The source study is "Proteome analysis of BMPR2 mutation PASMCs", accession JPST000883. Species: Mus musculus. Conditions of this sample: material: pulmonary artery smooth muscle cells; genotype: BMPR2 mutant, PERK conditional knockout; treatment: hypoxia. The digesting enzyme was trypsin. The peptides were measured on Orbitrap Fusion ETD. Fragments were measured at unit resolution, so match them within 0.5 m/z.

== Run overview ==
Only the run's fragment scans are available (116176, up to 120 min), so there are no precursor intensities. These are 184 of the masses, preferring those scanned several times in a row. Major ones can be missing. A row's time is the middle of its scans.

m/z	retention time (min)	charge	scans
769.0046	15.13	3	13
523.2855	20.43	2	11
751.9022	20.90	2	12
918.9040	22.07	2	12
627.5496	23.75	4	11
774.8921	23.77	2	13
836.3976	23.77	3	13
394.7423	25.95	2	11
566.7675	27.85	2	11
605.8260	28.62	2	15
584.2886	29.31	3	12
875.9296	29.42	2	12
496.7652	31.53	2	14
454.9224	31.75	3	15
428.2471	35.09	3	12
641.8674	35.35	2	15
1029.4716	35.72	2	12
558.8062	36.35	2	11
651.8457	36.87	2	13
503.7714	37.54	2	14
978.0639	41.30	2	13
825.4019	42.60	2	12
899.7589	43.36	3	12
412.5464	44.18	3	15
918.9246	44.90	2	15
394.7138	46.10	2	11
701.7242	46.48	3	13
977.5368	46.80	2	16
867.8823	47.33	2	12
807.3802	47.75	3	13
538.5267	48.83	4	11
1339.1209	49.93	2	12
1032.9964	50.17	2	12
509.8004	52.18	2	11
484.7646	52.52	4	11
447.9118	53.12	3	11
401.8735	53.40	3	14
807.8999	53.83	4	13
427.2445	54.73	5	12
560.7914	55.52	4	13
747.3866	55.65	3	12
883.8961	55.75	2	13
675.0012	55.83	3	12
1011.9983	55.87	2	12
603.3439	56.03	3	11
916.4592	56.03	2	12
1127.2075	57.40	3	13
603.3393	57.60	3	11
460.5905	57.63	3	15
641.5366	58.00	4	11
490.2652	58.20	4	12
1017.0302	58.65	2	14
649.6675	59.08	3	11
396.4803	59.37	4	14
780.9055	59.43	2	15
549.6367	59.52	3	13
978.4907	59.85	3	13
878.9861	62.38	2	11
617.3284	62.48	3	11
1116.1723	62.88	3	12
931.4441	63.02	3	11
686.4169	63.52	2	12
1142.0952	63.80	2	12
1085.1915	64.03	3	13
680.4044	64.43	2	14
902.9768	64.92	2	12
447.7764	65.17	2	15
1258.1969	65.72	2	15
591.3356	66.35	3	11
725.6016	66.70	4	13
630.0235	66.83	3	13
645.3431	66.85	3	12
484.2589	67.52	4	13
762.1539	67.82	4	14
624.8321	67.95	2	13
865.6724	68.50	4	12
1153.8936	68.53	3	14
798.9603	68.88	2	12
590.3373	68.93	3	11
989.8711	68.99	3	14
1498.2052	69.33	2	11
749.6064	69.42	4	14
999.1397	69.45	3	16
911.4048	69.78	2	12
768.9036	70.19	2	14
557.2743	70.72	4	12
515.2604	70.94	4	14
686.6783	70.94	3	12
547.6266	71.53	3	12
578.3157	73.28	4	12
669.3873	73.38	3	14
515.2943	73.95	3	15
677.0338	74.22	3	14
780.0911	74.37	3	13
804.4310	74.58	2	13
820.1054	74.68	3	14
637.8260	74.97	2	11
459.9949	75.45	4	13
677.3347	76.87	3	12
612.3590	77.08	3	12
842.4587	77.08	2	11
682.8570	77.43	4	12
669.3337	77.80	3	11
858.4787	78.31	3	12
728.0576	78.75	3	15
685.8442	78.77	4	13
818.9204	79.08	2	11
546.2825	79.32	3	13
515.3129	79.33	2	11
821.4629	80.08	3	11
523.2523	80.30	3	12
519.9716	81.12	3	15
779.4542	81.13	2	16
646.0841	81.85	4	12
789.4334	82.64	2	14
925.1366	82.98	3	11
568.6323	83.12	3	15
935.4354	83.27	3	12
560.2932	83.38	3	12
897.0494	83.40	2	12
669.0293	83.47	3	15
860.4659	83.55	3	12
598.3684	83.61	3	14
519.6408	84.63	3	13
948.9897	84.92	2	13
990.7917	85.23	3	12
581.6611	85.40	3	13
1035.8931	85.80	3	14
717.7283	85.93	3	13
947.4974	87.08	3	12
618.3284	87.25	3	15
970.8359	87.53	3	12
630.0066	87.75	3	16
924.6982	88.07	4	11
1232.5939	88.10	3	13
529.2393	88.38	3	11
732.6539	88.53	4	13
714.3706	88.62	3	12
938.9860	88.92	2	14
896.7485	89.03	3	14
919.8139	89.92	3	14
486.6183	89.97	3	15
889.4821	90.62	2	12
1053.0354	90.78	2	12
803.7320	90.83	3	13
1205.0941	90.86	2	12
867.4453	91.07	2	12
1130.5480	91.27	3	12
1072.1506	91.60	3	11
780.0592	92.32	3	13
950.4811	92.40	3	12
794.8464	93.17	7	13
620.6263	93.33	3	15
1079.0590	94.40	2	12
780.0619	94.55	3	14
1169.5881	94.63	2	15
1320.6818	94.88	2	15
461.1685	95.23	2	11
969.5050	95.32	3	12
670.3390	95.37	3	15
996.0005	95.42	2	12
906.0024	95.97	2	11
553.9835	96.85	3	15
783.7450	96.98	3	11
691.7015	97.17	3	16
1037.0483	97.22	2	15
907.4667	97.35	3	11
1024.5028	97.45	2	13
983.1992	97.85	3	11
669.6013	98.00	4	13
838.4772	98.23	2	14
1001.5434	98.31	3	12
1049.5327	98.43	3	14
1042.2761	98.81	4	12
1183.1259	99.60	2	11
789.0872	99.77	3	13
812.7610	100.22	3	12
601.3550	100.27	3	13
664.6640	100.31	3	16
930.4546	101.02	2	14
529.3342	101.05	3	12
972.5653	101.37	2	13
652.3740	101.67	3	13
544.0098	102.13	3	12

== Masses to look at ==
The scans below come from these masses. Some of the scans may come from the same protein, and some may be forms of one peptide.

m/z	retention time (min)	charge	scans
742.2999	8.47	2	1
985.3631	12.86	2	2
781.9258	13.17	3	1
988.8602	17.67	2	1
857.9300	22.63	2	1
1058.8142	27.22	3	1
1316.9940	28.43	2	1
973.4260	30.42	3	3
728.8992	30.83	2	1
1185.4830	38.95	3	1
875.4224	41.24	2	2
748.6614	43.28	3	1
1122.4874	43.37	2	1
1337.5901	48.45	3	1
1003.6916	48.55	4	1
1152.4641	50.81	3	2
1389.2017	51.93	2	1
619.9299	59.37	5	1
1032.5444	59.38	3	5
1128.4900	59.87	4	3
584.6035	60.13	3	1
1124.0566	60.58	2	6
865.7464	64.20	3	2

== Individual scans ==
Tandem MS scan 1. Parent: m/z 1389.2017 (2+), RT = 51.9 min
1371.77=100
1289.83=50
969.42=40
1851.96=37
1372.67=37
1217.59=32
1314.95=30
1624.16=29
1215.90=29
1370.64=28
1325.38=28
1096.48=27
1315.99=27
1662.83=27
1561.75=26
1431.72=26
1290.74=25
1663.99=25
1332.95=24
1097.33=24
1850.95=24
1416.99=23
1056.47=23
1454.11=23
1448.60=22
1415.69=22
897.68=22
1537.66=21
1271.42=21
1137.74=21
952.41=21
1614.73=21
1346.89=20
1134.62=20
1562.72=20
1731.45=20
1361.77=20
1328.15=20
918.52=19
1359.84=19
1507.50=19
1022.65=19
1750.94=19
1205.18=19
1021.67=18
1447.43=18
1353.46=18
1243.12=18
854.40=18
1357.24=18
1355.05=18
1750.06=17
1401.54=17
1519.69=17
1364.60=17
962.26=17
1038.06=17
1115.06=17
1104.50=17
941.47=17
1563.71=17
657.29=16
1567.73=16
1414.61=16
Peak labels: 1096.48 = b10-H2O, 1104.50 = y10, 1353.46 = y24 2+, 1561.75 = y14, 1562.72 = y14 isotope, 1662.83 = y15, 1663.99 = y15 isotope, 1750.06 = y16, 1750.94 = y16 isotope, 1850.95 = y17
Proposed peptide: AEEQEPELTSTPNFVVEVTKTDGKK with an M+1 precursor
Probability correct: 60%
Also possible: -
From: Complement component 1 Q subcomponent-binding protein, mitochondrial (C1qbp, Q8R5L1), if the peptide is right

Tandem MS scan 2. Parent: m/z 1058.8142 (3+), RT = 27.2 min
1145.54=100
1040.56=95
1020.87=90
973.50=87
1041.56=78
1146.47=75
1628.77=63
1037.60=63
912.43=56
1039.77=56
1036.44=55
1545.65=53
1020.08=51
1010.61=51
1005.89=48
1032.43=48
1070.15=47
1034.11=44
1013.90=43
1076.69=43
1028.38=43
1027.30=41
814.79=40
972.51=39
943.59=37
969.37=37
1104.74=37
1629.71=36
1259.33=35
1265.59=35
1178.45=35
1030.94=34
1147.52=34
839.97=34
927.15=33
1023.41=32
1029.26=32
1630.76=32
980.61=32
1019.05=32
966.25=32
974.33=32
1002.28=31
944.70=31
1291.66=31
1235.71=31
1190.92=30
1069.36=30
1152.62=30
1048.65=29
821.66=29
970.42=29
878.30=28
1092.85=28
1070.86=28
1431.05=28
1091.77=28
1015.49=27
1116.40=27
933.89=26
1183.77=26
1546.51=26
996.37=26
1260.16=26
Peak labels: 814.79 = y15 2+, 821.66 = b14 2+ or y22 3+, 1069.36 = b9, 1116.40 = b20 2+, 1152.62 = y10-H2O, 1545.65 = b13, 1546.51 = b13 isotope, 1628.77 = y15, 1629.71 = y15 isotope
Proposed peptide: VRSHAC[Carbamidomethyl]ENDQYGKPGGC[Carbamidomethyl]SDIC[Carbamidomethyl]LLANSHK with an M+1 precursor
Probability correct: 35%
Also possible: -
From: Prolow-density lipoprotein receptor-related protein 1 (Lrp1, Q91ZX7), if the peptide is right

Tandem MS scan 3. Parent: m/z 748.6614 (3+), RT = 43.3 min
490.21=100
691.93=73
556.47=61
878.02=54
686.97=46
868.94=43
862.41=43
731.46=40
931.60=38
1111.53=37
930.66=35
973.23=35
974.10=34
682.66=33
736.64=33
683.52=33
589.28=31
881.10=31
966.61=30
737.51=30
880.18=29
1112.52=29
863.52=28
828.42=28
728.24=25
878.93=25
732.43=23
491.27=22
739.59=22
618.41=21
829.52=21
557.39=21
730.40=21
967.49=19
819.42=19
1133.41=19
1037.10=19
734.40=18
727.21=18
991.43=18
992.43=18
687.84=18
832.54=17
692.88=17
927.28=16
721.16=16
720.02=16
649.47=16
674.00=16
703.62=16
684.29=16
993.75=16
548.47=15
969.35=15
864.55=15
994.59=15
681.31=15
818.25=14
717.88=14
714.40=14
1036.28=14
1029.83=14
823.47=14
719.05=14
Peak labels: 490.21 = y4, 491.27 = y4 isotope, 548.47 = b9 2+, 589.28 = y5, 691.93 = b12 2+, 828.42 = b14 2+, 862.41 = y7, 863.52 = y7 isotope, 878.02 = b15 2+, 991.43 = y8
Proposed peptide: C[Carbamidomethyl]PPNEHSC[Carbamidomethyl]LGTELC[Carbamidomethyl]VPMSR
Probability correct: 90%
Also possible: -
From: Prolow-density lipoprotein receptor-related protein 1 (Lrp1, Q91ZX7)

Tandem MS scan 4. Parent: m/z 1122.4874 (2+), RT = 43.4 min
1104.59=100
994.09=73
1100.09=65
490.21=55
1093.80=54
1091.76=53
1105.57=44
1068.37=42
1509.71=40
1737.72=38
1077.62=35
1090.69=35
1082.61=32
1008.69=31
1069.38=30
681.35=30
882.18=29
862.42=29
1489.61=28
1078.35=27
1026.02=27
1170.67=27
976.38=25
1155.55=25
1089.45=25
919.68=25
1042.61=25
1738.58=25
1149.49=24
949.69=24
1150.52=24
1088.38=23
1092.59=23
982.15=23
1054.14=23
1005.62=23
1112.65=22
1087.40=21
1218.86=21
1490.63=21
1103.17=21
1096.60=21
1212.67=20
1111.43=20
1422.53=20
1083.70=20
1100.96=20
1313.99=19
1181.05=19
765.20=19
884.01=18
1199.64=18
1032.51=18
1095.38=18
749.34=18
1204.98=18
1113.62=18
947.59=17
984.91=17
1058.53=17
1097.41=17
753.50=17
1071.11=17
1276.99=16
Peak labels: 490.21 = y4, 749.34 = y6, 862.42 = y7, 982.15 = b8, 994.09 = y17 2+, 1042.61 = y18 2+, 1078.35 = b9-NH3, 1095.38 = b9, 1149.49 = y10, 1422.53 = y12, 1509.71 = y13, 1737.72 = b15-NH3, 1738.58 = b15-NH3 isotope
Proposed peptide: C[Carbamidomethyl]PPNEHSC[Carbamidomethyl]LGTELC[Carbamidomethyl]VPMSR
Probability correct: 99%
Also possible: -
From: Prolow-density lipoprotein receptor-related protein 1 (Lrp1, Q91ZX7)

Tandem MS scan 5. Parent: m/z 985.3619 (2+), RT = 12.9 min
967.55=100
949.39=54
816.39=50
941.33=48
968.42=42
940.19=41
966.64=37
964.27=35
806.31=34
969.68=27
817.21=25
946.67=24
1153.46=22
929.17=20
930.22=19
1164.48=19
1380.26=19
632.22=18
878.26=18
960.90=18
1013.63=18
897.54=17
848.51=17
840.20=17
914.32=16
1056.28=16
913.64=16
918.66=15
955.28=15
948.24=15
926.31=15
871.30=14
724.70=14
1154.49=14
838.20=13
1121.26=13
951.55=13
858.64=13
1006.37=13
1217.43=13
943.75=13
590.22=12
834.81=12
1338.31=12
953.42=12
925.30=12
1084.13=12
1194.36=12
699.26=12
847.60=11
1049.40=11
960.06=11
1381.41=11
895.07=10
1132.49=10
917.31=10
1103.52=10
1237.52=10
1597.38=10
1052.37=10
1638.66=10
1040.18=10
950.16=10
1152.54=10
Peak labels: 590.22 = b4, 632.22 = y6, 964.27 = y9, 1006.37 = b8, 1194.36 = y11, 1338.31 = b11, 1380.26 = y13, 1381.41 = y13 isotope, 1597.38 = b14
Proposed peptide: WKC[Carbamidomethyl]DGEDDC[Carbamidomethyl]GDGSDEPK
Probability correct: 90%
Also possible: -
From: Prolow-density lipoprotein receptor-related protein 1 (Lrp1, Q91ZX7)

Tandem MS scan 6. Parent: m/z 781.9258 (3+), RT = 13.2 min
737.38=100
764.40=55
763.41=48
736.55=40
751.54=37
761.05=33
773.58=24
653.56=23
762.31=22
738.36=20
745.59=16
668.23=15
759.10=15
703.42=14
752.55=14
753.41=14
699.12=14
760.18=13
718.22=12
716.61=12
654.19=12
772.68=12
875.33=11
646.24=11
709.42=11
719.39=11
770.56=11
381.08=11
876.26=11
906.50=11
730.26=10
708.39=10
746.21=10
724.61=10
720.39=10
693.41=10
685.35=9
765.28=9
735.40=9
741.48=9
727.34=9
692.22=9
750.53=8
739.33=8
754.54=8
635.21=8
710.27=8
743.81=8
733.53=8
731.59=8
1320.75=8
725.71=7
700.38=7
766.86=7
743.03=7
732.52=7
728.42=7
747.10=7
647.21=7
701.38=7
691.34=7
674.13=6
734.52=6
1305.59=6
Peak labels: 646.24 = y5-H2O, 674.13 = b6-H2O, 692.22 = b6, 709.42 = y12-H2O 2+, 718.22 = y12 2+, 735.40 = b13 2+, 761.05 = y6, 875.33 = y7, 1320.75 = y11
Proposed peptide: C[Carbamidomethyl]DGEDDC[Carbamidomethyl]GDNSDENPEEC[Carbamidomethyl]AR
Probability correct: 90%
Also possible: -
From: Prolow-density lipoprotein receptor-related protein 1 (Lrp1, Q91ZX7)

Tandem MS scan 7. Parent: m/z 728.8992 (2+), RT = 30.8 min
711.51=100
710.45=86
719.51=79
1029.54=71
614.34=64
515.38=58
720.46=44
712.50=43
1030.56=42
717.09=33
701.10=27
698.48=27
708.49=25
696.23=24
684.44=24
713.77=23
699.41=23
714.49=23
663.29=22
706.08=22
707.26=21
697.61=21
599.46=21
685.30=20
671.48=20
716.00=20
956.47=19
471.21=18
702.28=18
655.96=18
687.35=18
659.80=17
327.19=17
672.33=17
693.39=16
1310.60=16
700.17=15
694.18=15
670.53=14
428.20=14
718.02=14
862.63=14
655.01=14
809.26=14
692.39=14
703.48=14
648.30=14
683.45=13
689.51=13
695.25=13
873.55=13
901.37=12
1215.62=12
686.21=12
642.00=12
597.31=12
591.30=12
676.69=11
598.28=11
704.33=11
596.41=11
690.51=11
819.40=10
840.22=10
Peak labels: 428.20 = b4, 515.38 = y9 2+, 599.46 = b11 2+ or y11-H2O 2+, 648.30 = y6, 719.51 = p-H2O 2+, 809.26 = b7, 956.47 = b8, 1029.54 = y9, 1030.56 = y9 isotope, 1215.62 = y11, 1310.60 = b12
Proposed peptide: LQADPQRFPSGIK
Probability correct: 99%
Also possible: -
From: Alpha-galactosidase A (Gla, P51569)

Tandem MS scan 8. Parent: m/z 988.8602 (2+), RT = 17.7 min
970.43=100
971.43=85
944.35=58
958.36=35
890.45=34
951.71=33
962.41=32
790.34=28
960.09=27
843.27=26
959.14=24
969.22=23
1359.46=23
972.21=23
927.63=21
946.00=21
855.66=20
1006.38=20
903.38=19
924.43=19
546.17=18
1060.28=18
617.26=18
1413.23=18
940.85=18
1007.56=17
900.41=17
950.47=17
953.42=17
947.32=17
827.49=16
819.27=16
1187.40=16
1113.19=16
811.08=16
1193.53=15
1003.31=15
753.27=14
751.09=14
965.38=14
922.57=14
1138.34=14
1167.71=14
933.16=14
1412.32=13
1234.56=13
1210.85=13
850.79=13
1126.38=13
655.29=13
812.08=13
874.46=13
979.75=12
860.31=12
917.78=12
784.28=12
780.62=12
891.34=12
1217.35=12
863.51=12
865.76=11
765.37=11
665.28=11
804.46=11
Peak labels: 790.34 = b6, 874.46 = b7-NH3, 979.75 = p-H2O 2+, 1006.38 = b8, 1187.40 = y10, 1359.46 = y12, 1412.32 = b11
Proposed peptide: WRC[Carbamidomethyl]DGDTDC[Carbamidomethyl]MDSSDEK
Probability correct: 90%
Also possible: -
From: Prolow-density lipoprotein receptor-related protein 1 (Lrp1, Q91ZX7)

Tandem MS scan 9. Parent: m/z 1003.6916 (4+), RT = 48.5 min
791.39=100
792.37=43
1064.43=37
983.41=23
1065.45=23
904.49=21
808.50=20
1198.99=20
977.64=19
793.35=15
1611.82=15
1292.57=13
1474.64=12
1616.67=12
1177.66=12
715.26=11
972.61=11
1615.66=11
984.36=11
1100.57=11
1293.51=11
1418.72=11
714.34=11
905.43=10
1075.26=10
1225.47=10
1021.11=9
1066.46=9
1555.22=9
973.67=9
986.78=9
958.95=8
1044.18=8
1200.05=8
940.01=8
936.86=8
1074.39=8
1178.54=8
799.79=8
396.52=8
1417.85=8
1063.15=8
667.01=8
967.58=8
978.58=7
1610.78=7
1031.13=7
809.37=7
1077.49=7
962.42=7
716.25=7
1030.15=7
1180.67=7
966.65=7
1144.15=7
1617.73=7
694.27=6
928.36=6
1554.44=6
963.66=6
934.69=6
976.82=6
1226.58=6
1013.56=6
Peak labels: 396.52 = y7 2+, 694.27 = y6, 791.39 = y7, 792.37 = y7 isotope, 808.50 = b14 2+, 904.49 = y8, 905.43 = y8 isotope, 936.86 = b16 2+, 977.64 = y17 2+, 1021.11 = b18-H2O 2+, 1030.15 = b18 2+, 1064.43 = y9, 1065.45 = y9 isotope, 1077.49 = b9, 1177.66 = y10, 1178.54 = y10 isotope, 1198.99 = y21 2+, 1474.64 = b26 2+, 1615.66 = b14, 1616.67 = b14 isotope
Proposed peptide: VYDESIQLEHEGTNPC[Carbamidomethyl]SVNN[Deamidated]GDC[Carbamidomethyl]SQLC[Carbamidomethyl]LPTSETTR
Probability correct: 60%
Also possible: VYDESIQLEHEGTNPC[Carbamidomethyl]SVNNGDC[Carbamidomethyl]SQLC[Carbamidomethyl]LPTSETTR with an M+1 precursor, probability 15%; VYDESIQLEHEGTNPC[Carbamidomethyl]SVN[Deamidated]NGDC[Carbamidomethyl]SQLC[Carbamidomethyl]LPTSETTR, probability 10%; VYDESIQLEHEGTNPC[Carbamidomethyl]SVNNGDC[Carbamidomethyl]SQ[Deamidated]LC[Carbamidomethyl]LPTSETTR, probability 5%
From: Prolow-density lipoprotein receptor-related protein 1 (Lrp1, Q91ZX7)

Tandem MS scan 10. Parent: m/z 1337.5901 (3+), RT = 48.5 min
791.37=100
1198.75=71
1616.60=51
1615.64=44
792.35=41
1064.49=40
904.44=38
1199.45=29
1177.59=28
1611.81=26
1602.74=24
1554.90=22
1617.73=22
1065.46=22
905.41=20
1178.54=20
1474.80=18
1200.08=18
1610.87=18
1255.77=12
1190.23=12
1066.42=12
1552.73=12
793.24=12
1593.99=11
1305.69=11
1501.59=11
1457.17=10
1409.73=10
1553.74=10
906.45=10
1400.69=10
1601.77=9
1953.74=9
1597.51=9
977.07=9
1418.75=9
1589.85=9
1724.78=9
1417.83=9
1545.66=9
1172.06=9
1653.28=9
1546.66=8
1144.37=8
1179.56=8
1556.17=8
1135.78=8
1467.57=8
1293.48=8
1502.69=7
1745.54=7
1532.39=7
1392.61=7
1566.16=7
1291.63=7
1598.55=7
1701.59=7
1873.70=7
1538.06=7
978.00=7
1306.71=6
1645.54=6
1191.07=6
Peak labels: 791.37 = y7, 792.35 = y7 isotope, 904.44 = y8, 905.41 = y8 isotope, 977.07 = y17 2+, 1064.49 = y9, 1065.46 = y9 isotope, 1144.37 = b20 2+, 1177.59 = y10, 1178.54 = y10 isotope, 1198.75 = y21 2+, 1255.77 = y22 2+, 1305.69 = y11, 1306.71 = y11 isotope, 1392.61 = y12, 1400.69 = b12, 1417.83 = b25 2+, 1467.57 = y26 2+, 1501.59 = b13, 1502.69 = b13 isotope, 1532.39 = y27 2+, 1552.73 = y13, 1553.74 = y13 isotope, 1601.77 = b28-H2O 2+, 1610.87 = b28 2+, 1615.64 = b14, 1616.60 = b14 isotope, 1724.78 = y15
Proposed peptide: VYDESIQLEHEGTNPC[Carbamidomethyl]SVNNGDC[Carbamidomethyl]SQLC[Carbamidomethyl]LPTSETTR
Probability correct: 90%
Also possible: -
From: Prolow-density lipoprotein receptor-related protein 1 (Lrp1, Q91ZX7)

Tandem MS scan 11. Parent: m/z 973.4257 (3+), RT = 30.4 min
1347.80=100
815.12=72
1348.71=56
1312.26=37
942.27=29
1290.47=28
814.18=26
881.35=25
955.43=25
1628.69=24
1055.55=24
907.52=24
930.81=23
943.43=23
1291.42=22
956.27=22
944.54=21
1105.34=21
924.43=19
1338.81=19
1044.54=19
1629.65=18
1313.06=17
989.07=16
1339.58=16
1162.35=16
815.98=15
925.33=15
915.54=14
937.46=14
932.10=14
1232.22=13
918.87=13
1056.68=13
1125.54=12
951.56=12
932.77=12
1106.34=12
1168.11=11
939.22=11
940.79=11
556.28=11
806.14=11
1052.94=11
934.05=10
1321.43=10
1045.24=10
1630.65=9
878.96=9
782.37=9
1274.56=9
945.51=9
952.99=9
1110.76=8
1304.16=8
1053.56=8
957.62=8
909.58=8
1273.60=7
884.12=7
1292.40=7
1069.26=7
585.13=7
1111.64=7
Peak labels: 556.28 = y5, 585.13 = b5, 782.37 = y7, 814.18 = b7, 815.12 = y15 2+, 878.96 = y16 2+, 907.52 = y17 2+, 924.43 = y8-H2O, 932.77 = b17 2+, 942.27 = b8, 989.07 = y18 2+ or b18 2+, 1052.94 = y19 2+, 1055.55 = y9, 1056.68 = y9 isotope, 1069.26 = b19 2+, 1105.34 = b9, 1106.34 = b9 isotope, 1110.76 = y20 2+, 1125.54 = b20 2+, 1162.35 = b10, 1232.22 = y22 2+, 1274.56 = b23 2+, 1290.47 = b11, 1291.42 = b11 isotope, 1312.26 = y23 2+, 1347.80 = y24 2+, 1628.69 = y15, 1629.65 = y15 isotope
Proposed peptide: SHAC[Carbamidomethyl]ENDQYGKPGGC[Carbamidomethyl]SDIC[Carbamidomethyl]LLANSHK
Probability correct: 99%
Also possible: -
From: Prolow-density lipoprotein receptor-related protein 1 (Lrp1, Q91ZX7)

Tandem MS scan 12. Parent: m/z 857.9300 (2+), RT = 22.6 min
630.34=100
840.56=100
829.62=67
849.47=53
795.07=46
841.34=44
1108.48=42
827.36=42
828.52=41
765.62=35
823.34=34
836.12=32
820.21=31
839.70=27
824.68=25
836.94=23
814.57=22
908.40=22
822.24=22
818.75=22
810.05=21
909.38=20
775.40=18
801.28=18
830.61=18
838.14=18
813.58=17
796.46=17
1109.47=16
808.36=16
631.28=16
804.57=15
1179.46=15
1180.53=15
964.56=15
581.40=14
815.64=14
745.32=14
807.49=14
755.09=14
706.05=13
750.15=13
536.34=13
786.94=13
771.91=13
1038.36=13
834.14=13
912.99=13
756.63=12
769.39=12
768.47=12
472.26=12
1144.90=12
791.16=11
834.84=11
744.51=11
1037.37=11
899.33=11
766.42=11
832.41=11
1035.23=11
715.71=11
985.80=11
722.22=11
Peak labels: 536.34 = b6, 745.32 = y7, 765.62 = y15 2+, 807.49 = b9, 829.62 = y16 2+, 908.40 = y8, 1037.37 = y9, 1108.48 = y10, 1109.47 = y10 isotope, 1179.46 = y11
Proposed peptide: GKVGGHAAEYGAEALER
Probability correct: 99%
Also possible: -
From: Hemoglobin subunit alpha (HBA, P01966, Bos taurus) (or a close relative), a common contaminant

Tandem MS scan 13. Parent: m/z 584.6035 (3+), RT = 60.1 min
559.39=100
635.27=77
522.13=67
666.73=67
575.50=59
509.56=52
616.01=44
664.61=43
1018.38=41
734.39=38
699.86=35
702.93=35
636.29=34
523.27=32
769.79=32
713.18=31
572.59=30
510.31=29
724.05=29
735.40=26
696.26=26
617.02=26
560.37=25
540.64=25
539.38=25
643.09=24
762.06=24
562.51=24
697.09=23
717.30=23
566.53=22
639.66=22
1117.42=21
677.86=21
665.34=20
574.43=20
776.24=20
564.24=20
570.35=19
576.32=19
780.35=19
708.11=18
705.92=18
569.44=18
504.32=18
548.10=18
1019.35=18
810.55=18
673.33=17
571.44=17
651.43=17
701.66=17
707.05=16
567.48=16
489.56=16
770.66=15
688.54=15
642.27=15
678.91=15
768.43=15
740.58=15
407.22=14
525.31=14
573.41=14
Peak labels: 407.22 = y3, 509.56 = b9 2+, 522.13 = y4, 559.39 = b10 2+, 616.01 = b11 2+, 635.27 = y5, 636.29 = y5 isotope, 673.33 = b12 2+, 717.30 = y6-NH3, 724.05 = b13 2+, 734.39 = y6, 776.24 = b7, 780.35 = b14-H2O 2+, 1018.38 = b9, 1019.35 = b9 isotope, 1117.42 = b10
Proposed peptide: C[Carbamidomethyl]NLDGSELEVIDTMR
Probability correct: 90%
Also possible: -
From: Prolow-density lipoprotein receptor-related protein 1 (Lrp1, Q91ZX7)

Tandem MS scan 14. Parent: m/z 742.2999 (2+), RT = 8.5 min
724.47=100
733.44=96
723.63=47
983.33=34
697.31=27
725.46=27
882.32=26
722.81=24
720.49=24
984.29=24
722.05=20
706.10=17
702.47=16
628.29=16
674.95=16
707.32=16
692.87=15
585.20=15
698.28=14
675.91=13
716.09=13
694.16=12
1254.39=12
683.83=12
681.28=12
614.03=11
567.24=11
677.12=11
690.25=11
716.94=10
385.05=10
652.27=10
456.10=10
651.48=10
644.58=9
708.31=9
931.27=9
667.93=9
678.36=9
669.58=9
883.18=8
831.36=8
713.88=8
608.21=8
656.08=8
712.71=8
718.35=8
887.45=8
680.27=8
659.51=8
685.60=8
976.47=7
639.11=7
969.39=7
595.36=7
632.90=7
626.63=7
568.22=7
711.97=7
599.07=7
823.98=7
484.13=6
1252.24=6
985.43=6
Peak labels: 385.05 = b4-NH3, 484.13 = b5-NH3, 585.20 = b6-NH3, 599.07 = y10 2+, 608.21 = y5, 722.05 = y6, 733.44 = p-H2O 2+, 882.32 = y7, 883.18 = y7 isotope, 983.33 = y8, 984.29 = y8 isotope, 1252.24 = b11, 1254.39 = y11
Proposed peptide: QTGDVTC[Carbamidomethyl]NC[Carbamidomethyl]TDGR
Probability correct: 99%
Also possible: -
From: Prolow-density lipoprotein receptor-related protein 1 (Lrp1, Q91ZX7)

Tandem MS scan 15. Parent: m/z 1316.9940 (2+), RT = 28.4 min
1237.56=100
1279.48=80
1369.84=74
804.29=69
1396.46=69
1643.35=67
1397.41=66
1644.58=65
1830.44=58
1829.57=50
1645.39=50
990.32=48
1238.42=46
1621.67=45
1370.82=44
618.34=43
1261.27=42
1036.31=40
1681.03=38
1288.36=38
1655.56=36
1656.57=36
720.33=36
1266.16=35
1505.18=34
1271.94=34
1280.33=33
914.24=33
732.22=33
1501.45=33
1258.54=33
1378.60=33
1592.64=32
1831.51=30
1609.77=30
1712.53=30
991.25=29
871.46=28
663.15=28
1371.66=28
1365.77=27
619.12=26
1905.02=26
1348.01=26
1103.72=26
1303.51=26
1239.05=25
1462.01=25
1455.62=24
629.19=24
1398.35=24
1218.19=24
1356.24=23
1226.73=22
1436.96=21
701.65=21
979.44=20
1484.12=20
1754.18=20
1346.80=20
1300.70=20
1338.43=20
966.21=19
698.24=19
Peak labels: 618.34 = b4, 720.33 = y7, 804.29 = b6, 990.32 = b8, 991.25 = b8 isotope, 1237.56 = y12, 1238.42 = y12 isotope, 1396.46 = b11, 1397.41 = b11 isotope, 1655.56 = b14, 1656.57 = b14 isotope, 1829.57 = y17, 1830.44 = y17 isotope
Proposed peptide: WRC[Carbamidomethyl]DADADC[Carbamidomethyl]MDGSDEEAC[Carbamidomethyl]GTGVR
Probability correct: 90%
Also possible: -
From: Prolow-density lipoprotein receptor-related protein 1 (Lrp1, Q91ZX7)

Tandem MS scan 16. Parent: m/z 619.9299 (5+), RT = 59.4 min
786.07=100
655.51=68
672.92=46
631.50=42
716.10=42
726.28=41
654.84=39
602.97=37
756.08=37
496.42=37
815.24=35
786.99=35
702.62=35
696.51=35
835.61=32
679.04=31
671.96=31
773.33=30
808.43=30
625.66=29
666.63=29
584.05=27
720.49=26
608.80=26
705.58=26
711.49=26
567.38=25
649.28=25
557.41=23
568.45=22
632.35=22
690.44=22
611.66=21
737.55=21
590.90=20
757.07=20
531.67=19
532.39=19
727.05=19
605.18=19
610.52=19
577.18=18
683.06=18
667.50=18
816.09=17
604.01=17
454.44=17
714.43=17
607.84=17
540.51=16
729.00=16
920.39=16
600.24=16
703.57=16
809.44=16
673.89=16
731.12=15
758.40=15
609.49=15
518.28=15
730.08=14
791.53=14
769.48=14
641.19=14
Peak labels: 518.28 = b5, 631.50 = y22 3+, 679.04 = y24 3+, 714.43 = y7, 726.28 = y26 3+, 756.08 = y17 2+, 773.33 = b8, 791.53 = y18 2+, 920.39 = b9
Proposed peptide: AFLADPSAFAAAAPAAAATTAAPAAAAAPAKAEAK
Probability correct: 90%
Also possible: -
From: Large ribosomal subunit protein uL10 (Rplp0, P14869)

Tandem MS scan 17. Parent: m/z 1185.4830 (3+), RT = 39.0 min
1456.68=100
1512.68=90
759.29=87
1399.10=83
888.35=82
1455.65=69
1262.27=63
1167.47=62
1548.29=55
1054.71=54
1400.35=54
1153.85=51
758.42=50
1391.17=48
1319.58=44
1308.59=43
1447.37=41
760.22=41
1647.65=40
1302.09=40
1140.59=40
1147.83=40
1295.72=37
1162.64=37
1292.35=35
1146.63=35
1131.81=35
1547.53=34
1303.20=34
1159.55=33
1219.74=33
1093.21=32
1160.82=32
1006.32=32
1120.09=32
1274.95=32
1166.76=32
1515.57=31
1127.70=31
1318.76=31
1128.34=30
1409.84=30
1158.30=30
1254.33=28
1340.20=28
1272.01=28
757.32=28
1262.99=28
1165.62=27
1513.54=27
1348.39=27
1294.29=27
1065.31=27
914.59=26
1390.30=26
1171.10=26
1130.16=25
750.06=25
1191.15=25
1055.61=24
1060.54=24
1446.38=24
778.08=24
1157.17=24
Peak labels: 757.32 = b7, 888.35 = y15 2+, 1054.71 = y18 2+, 1060.54 = b28 3+ or a10, 1262.27 = y22 2+, 1399.10 = y24 2+, 1446.38 = b13 or y25-H2O 2+, 1455.65 = y25 2+, 1547.53 = y27 2+, 1647.65 = y29 2+
Proposed peptide: C[Carbamidomethyl]VAEALLC[Carbamidomethyl]NGQDDC[Carbamidomethyl]GDGSDERGC[Carbamidomethyl]HVNEC[Carbamidomethyl]LSR with an M+1 precursor
Probability correct: 90%
Also possible: -
From: Prolow-density lipoprotein receptor-related protein 1 (Lrp1, Q91ZX7)

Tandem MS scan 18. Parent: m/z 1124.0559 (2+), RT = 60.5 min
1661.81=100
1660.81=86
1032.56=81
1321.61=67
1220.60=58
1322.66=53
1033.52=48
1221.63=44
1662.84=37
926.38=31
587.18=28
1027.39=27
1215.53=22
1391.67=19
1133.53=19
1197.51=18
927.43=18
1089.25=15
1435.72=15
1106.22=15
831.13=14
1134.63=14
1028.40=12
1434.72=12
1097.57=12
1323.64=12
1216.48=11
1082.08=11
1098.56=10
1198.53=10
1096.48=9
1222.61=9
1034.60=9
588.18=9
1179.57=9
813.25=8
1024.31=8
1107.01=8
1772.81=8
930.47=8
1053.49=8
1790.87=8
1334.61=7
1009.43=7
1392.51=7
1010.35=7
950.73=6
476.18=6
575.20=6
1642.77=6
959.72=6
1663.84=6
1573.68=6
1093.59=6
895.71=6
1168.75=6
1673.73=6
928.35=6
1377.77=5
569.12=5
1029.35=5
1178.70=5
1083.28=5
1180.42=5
Peak labels: 476.18 = y4, 569.12 = b5-H2O, 575.20 = y5, 587.18 = b5, 588.18 = b5 isotope, 813.25 = b7, 831.13 = y15 2+, 895.71 = y16 2+, 926.38 = b8, 927.43 = b8 isotope, 959.72 = y17 2+, 1009.43 = b9-H2O, 1024.31 = y18 2+, 1027.39 = b9, 1028.40 = b9 isotope, 1032.56 = y9, 1033.52 = y9 isotope, 1096.48 = b10-H2O, 1133.53 = y10, 1134.63 = y10 isotope, 1197.51 = b11-H2O, 1198.53 = b11-H2O isotope, 1215.53 = b11, 1216.48 = b11 isotope, 1220.60 = y11, 1221.63 = y11 isotope, 1321.61 = y12, 1322.66 = y12 isotope, 1434.72 = y13, 1573.68 = b14, 1642.77 = y15-H2O, 1660.81 = y15, 1661.81 = y15 isotope, 1772.81 = y16-NH3
Proposed peptide: AEEQEPELTSTPNFVVEVTK
Probability correct: 99%
Also possible: -
From: Complement component 1 Q subcomponent-binding protein, mitochondrial (C1qbp, Q8R5L1)

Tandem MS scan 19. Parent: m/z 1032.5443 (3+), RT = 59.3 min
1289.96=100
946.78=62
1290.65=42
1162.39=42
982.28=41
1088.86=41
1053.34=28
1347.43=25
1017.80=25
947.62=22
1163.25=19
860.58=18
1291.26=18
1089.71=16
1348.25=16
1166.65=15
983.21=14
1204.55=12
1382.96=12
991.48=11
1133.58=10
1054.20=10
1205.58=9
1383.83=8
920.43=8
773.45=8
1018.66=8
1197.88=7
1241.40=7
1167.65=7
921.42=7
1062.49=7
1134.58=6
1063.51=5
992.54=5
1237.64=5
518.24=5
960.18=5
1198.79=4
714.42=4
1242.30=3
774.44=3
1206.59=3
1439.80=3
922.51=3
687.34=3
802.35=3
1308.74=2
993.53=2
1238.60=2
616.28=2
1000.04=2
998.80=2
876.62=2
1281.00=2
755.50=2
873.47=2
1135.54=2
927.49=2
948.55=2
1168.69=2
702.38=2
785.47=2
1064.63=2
Same neutral mass as scan 16, in a different charge state and at about the same time. Recurring here: scan 16's b5, b8, b9 and y7.
Peak labels: 518.24 = b5, 702.38 = b7, 714.42 = y7, 773.45 = b8, 774.44 = b8 isotope, 785.47 = y8, 920.43 = b9, 927.49 = y10, 946.78 = y22 2+, 982.28 = y23 2+, 991.48 = b10, 992.54 = b10 isotope, 1017.80 = y24 2+, 1053.34 = y25 2+, 1062.49 = b11, 1063.51 = b11 isotope, 1088.86 = y26 2+, 1133.58 = b12, 1134.58 = b12 isotope, 1162.39 = y27 2+, 1166.65 = y13, 1167.65 = y13 isotope, 1197.88 = y28 2+, 1204.55 = b13, 1205.58 = b13 isotope, 1237.64 = y14, 1238.60 = y14 isotope, 1241.40 = y29 2+, 1289.96 = y30 2+, 1308.74 = y15, 1347.43 = y31 2+, 1382.96 = y32 2+
Proposed peptide: AFLADPSAFAAAAPAAAATTAAPAAAAAPAKAEAK
Probability correct: 99%
Also possible: -
From: Large ribosomal subunit protein uL10 (Rplp0, P14869)

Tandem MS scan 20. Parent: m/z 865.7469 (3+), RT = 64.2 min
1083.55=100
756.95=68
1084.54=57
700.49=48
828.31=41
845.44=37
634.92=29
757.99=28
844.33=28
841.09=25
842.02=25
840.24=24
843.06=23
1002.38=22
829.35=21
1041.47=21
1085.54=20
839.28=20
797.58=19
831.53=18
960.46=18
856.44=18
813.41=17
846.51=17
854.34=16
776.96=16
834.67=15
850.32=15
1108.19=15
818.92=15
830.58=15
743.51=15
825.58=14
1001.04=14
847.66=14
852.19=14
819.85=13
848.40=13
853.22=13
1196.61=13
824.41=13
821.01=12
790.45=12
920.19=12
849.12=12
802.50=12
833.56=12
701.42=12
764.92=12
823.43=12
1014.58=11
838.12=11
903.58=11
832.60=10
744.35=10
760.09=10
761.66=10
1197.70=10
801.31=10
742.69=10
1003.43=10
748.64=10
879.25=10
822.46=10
Peak labels: 634.92 = b12 2+, 700.49 = b13 2+, 756.95 = b14 2+, 790.45 = b8, 797.58 = y13 2+, 903.58 = y15 2+, 1002.38 = b10, 1003.43 = b10 isotope, 1083.55 = y9, 1084.54 = y9 isotope, 1196.61 = y10, 1197.70 = y10 isotope
Proposed peptide: GMDMGAKVPDEHMIPIENLMNPR
Probability correct: 90%
Also possible: -
From: Prolow-density lipoprotein receptor-related protein 1 (Lrp1, Q91ZX7)

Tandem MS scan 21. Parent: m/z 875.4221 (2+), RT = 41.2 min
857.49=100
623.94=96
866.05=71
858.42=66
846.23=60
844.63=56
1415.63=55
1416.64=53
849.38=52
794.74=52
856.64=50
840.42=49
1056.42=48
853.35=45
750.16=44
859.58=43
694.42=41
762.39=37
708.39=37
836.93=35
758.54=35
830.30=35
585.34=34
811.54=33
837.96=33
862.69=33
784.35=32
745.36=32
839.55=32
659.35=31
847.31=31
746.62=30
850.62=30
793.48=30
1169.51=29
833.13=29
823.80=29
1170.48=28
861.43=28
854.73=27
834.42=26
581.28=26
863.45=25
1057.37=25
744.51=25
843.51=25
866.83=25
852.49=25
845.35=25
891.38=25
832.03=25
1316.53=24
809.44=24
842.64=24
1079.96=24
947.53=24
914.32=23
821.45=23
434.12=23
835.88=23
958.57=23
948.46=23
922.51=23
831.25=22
Peak labels: 434.12 = y4, 581.28 = y5, 623.94 = y11 2+, 694.42 = y6, 809.44 = y7, 947.53 = y8-H2O, 1056.42 = b9, 1057.37 = b9 isotope, 1169.51 = b10, 1316.53 = b11, 1415.63 = b12, 1416.64 = b12 isotope
Proposed peptide: AWMDGSHRDIFVTSK
Probability correct: 99%
Also possible: -
From: Prolow-density lipoprotein receptor-related protein 1 (Lrp1, Q91ZX7)

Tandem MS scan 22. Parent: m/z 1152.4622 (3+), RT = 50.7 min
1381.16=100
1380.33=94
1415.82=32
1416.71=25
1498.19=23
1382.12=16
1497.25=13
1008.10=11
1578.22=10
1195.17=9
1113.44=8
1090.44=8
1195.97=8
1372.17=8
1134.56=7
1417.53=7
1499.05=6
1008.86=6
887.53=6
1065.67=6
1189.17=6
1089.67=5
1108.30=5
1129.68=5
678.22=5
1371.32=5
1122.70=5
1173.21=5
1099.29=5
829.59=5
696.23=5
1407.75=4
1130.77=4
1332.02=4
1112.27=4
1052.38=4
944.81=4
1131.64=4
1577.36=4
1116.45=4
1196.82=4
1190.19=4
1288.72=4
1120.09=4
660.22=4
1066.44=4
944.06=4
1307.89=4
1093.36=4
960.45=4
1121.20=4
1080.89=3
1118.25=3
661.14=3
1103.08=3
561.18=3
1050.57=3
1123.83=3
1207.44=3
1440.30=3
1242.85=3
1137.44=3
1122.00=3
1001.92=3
Peak labels: 696.23 = b6, 960.45 = y8, 1008.10 = y18 2+ or b18 2+, 1195.17 = y21 2+, 1380.33 = y24 2+, 1415.82 = y25 2+, 1497.25 = y26 2+
Proposed peptide: TSLC[Carbamidomethyl]YAPSWVC[Carbamidomethyl]DGANDC[Carbamidomethyl]GDYSDERDC[Carbamidomethyl]PGVK with an M+1 precursor
Probability correct: 20%
Also possible: TSLC[Carbamidomethyl]YAPSWVC[Carbamidomethyl]DGAN[Deamidated]DC[Carbamidomethyl]GDYSDERDC[Carbamidomethyl]PGVK, probability 15%
From: Prolow-density lipoprotein receptor-related protein 1 (Lrp1, Q91ZX7), if the peptide is right

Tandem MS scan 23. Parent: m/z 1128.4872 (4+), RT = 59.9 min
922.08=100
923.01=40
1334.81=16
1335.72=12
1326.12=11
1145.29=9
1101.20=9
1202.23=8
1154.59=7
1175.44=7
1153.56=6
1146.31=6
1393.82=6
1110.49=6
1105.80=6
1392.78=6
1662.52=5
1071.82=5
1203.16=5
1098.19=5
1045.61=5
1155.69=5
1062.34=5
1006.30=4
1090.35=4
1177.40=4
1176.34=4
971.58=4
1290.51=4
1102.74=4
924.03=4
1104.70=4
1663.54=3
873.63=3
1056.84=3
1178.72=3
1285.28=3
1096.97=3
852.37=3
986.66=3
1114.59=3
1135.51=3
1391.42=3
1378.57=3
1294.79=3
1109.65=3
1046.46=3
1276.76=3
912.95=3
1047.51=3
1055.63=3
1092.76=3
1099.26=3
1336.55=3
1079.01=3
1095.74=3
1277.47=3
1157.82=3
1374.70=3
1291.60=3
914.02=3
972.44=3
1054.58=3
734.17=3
Peak labels: 852.37 = y7, 922.08 = y16 2+, 1062.34 = b9, 1135.51 = y10, 1145.29 = y20 2+, 1175.44 = b10, 1176.34 = b10 isotope, 1202.23 = y21 2+, 1290.51 = b11, 1291.60 = b11 isotope, 1334.81 = b24 2+, 1391.42 = b12, 1662.52 = b15, 1663.54 = b15 isotope
Proposed peptide: QC[Carbamidomethyl]AC[Carbamidomethyl]AEDQVLDTDGVTC[Carbamidomethyl]LANPSYVPPPQC[Carbamidomethyl]QPGEFAC[Carbamidomethyl]ANNR with an M+1 precursor
Probability correct: 75%
Also possible: QC[Carbamidomethyl]AC[Carbamidomethyl]AEDQVLDTDGVTC[Carbamidomethyl]LAN[Deamidated]PSYVPPPQC[Carbamidomethyl]QPGEFAC[Carbamidomethyl]ANNR, probability 5%
From: Prolow-density lipoprotein receptor-related protein 1 (Lrp1, Q91ZX7), if the peptide is right

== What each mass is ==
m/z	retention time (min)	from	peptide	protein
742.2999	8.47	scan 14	QTGDVTC[Carbamidomethyl]NC[Carbamidomethyl]TDGR	Lrp1
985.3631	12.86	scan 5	WKC[Carbamidomethyl]DGEDDC[Carbamidomethyl]GDGSDEPK	Lrp1
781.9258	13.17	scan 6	C[Carbamidomethyl]DGEDDC[Carbamidomethyl]GDNSDENPEEC[Carbamidomethyl]AR	Lrp1
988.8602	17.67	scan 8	WRC[Carbamidomethyl]DGDTDC[Carbamidomethyl]MDSSDEK	Lrp1
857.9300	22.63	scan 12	GKVGGHAAEYGAEALER	HBA of Bos taurus (or a close relative), a contaminant
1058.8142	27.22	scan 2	VRSHAC[Carbamidomethyl]ENDQYGKPGGC[Carbamidomethyl]SDIC[Carbamidomethyl]LLANSHK with an M+1 precursor (only a guess)	Lrp1, if the peptide is right
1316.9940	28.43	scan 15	WRC[Carbamidomethyl]DADADC[Carbamidomethyl]MDGSDEEAC[Carbamidomethyl]GTGVR	Lrp1
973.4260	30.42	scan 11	SHAC[Carbamidomethyl]ENDQYGKPGGC[Carbamidomethyl]SDIC[Carbamidomethyl]LLANSHK	Lrp1
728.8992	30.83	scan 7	LQADPQRFPSGIK	Gla
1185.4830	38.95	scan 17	C[Carbamidomethyl]VAEALLC[Carbamidomethyl]NGQDDC[Carbamidomethyl]GDGSDERGC[Carbamidomethyl]HVNEC[Carbamidomethyl]LSR with an M+1 precursor	Lrp1
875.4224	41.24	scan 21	AWMDGSHRDIFVTSK	Lrp1
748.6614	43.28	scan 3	C[Carbamidomethyl]PPNEHSC[Carbamidomethyl]LGTELC[Carbamidomethyl]VPMSR	Lrp1
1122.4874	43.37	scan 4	C[Carbamidomethyl]PPNEHSC[Carbamidomethyl]LGTELC[Carbamidomethyl]VPMSR	Lrp1
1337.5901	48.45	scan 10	VYDESIQLEHEGTNPC[Carbamidomethyl]SVNNGDC[Carbamidomethyl]SQLC[Carbamidomethyl]LPTSETTR	Lrp1
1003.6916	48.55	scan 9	VYDESIQLEHEGTNPC[Carbamidomethyl]SVNN[Deamidated]GDC[Carbamidomethyl]SQLC[Carbamidomethyl]LPTSETTR (modification uncertain)	Lrp1
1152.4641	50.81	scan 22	TSLC[Carbamidomethyl]YAPSWVC[Carbamidomethyl]DGANDC[Carbamidomethyl]GDYSDERDC[Carbamidomethyl]PGVK with an M+1 precursor (only a guess)	Lrp1, if the peptide is right
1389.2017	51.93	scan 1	AEEQEPELTSTPNFVVEVTKTDGKK with an M+1 precursor (uncertain)	C1qbp, if the peptide is right
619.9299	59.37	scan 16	AFLADPSAFAAAAPAAAATTAAPAAAAAPAKAEAK	Rplp0
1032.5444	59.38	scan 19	AFLADPSAFAAAAPAAAATTAAPAAAAAPAKAEAK	Rplp0
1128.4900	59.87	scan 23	QC[Carbamidomethyl]AC[Carbamidomethyl]AEDQVLDTDGVTC[Carbamidomethyl]LANPSYVPPPQC[Carbamidomethyl]QPGEFAC[Carbamidomethyl]ANNR with an M+1 precursor (uncertain)	Lrp1, if the peptide is right
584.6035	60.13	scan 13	C[Carbamidomethyl]NLDGSELEVIDTMR	Lrp1
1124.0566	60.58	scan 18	AEEQEPELTSTPNFVVEVTK	C1qbp
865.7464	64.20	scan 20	GMDMGAKVPDEHMIPIENLMNPR	Lrp1

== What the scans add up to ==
- Scans 3, 4, 5, 6, 8, 9, 10, 11, 13, 14, 15, 17, 20 and 21: 12 peptides of Prolow-density lipoprotein receptor-related protein 1 (Lrp1, Q91ZX7). These scans cover residues 73-91, 476-501, 541-563, 683-697, 1081-1096, 1770-1784, 1836-1870, 2918-2948, 3513-3529, 3631-3653, 3674-3693 and 4358-4370 of its 4545 residues. Scans 2, 22 and 23 may belong here too.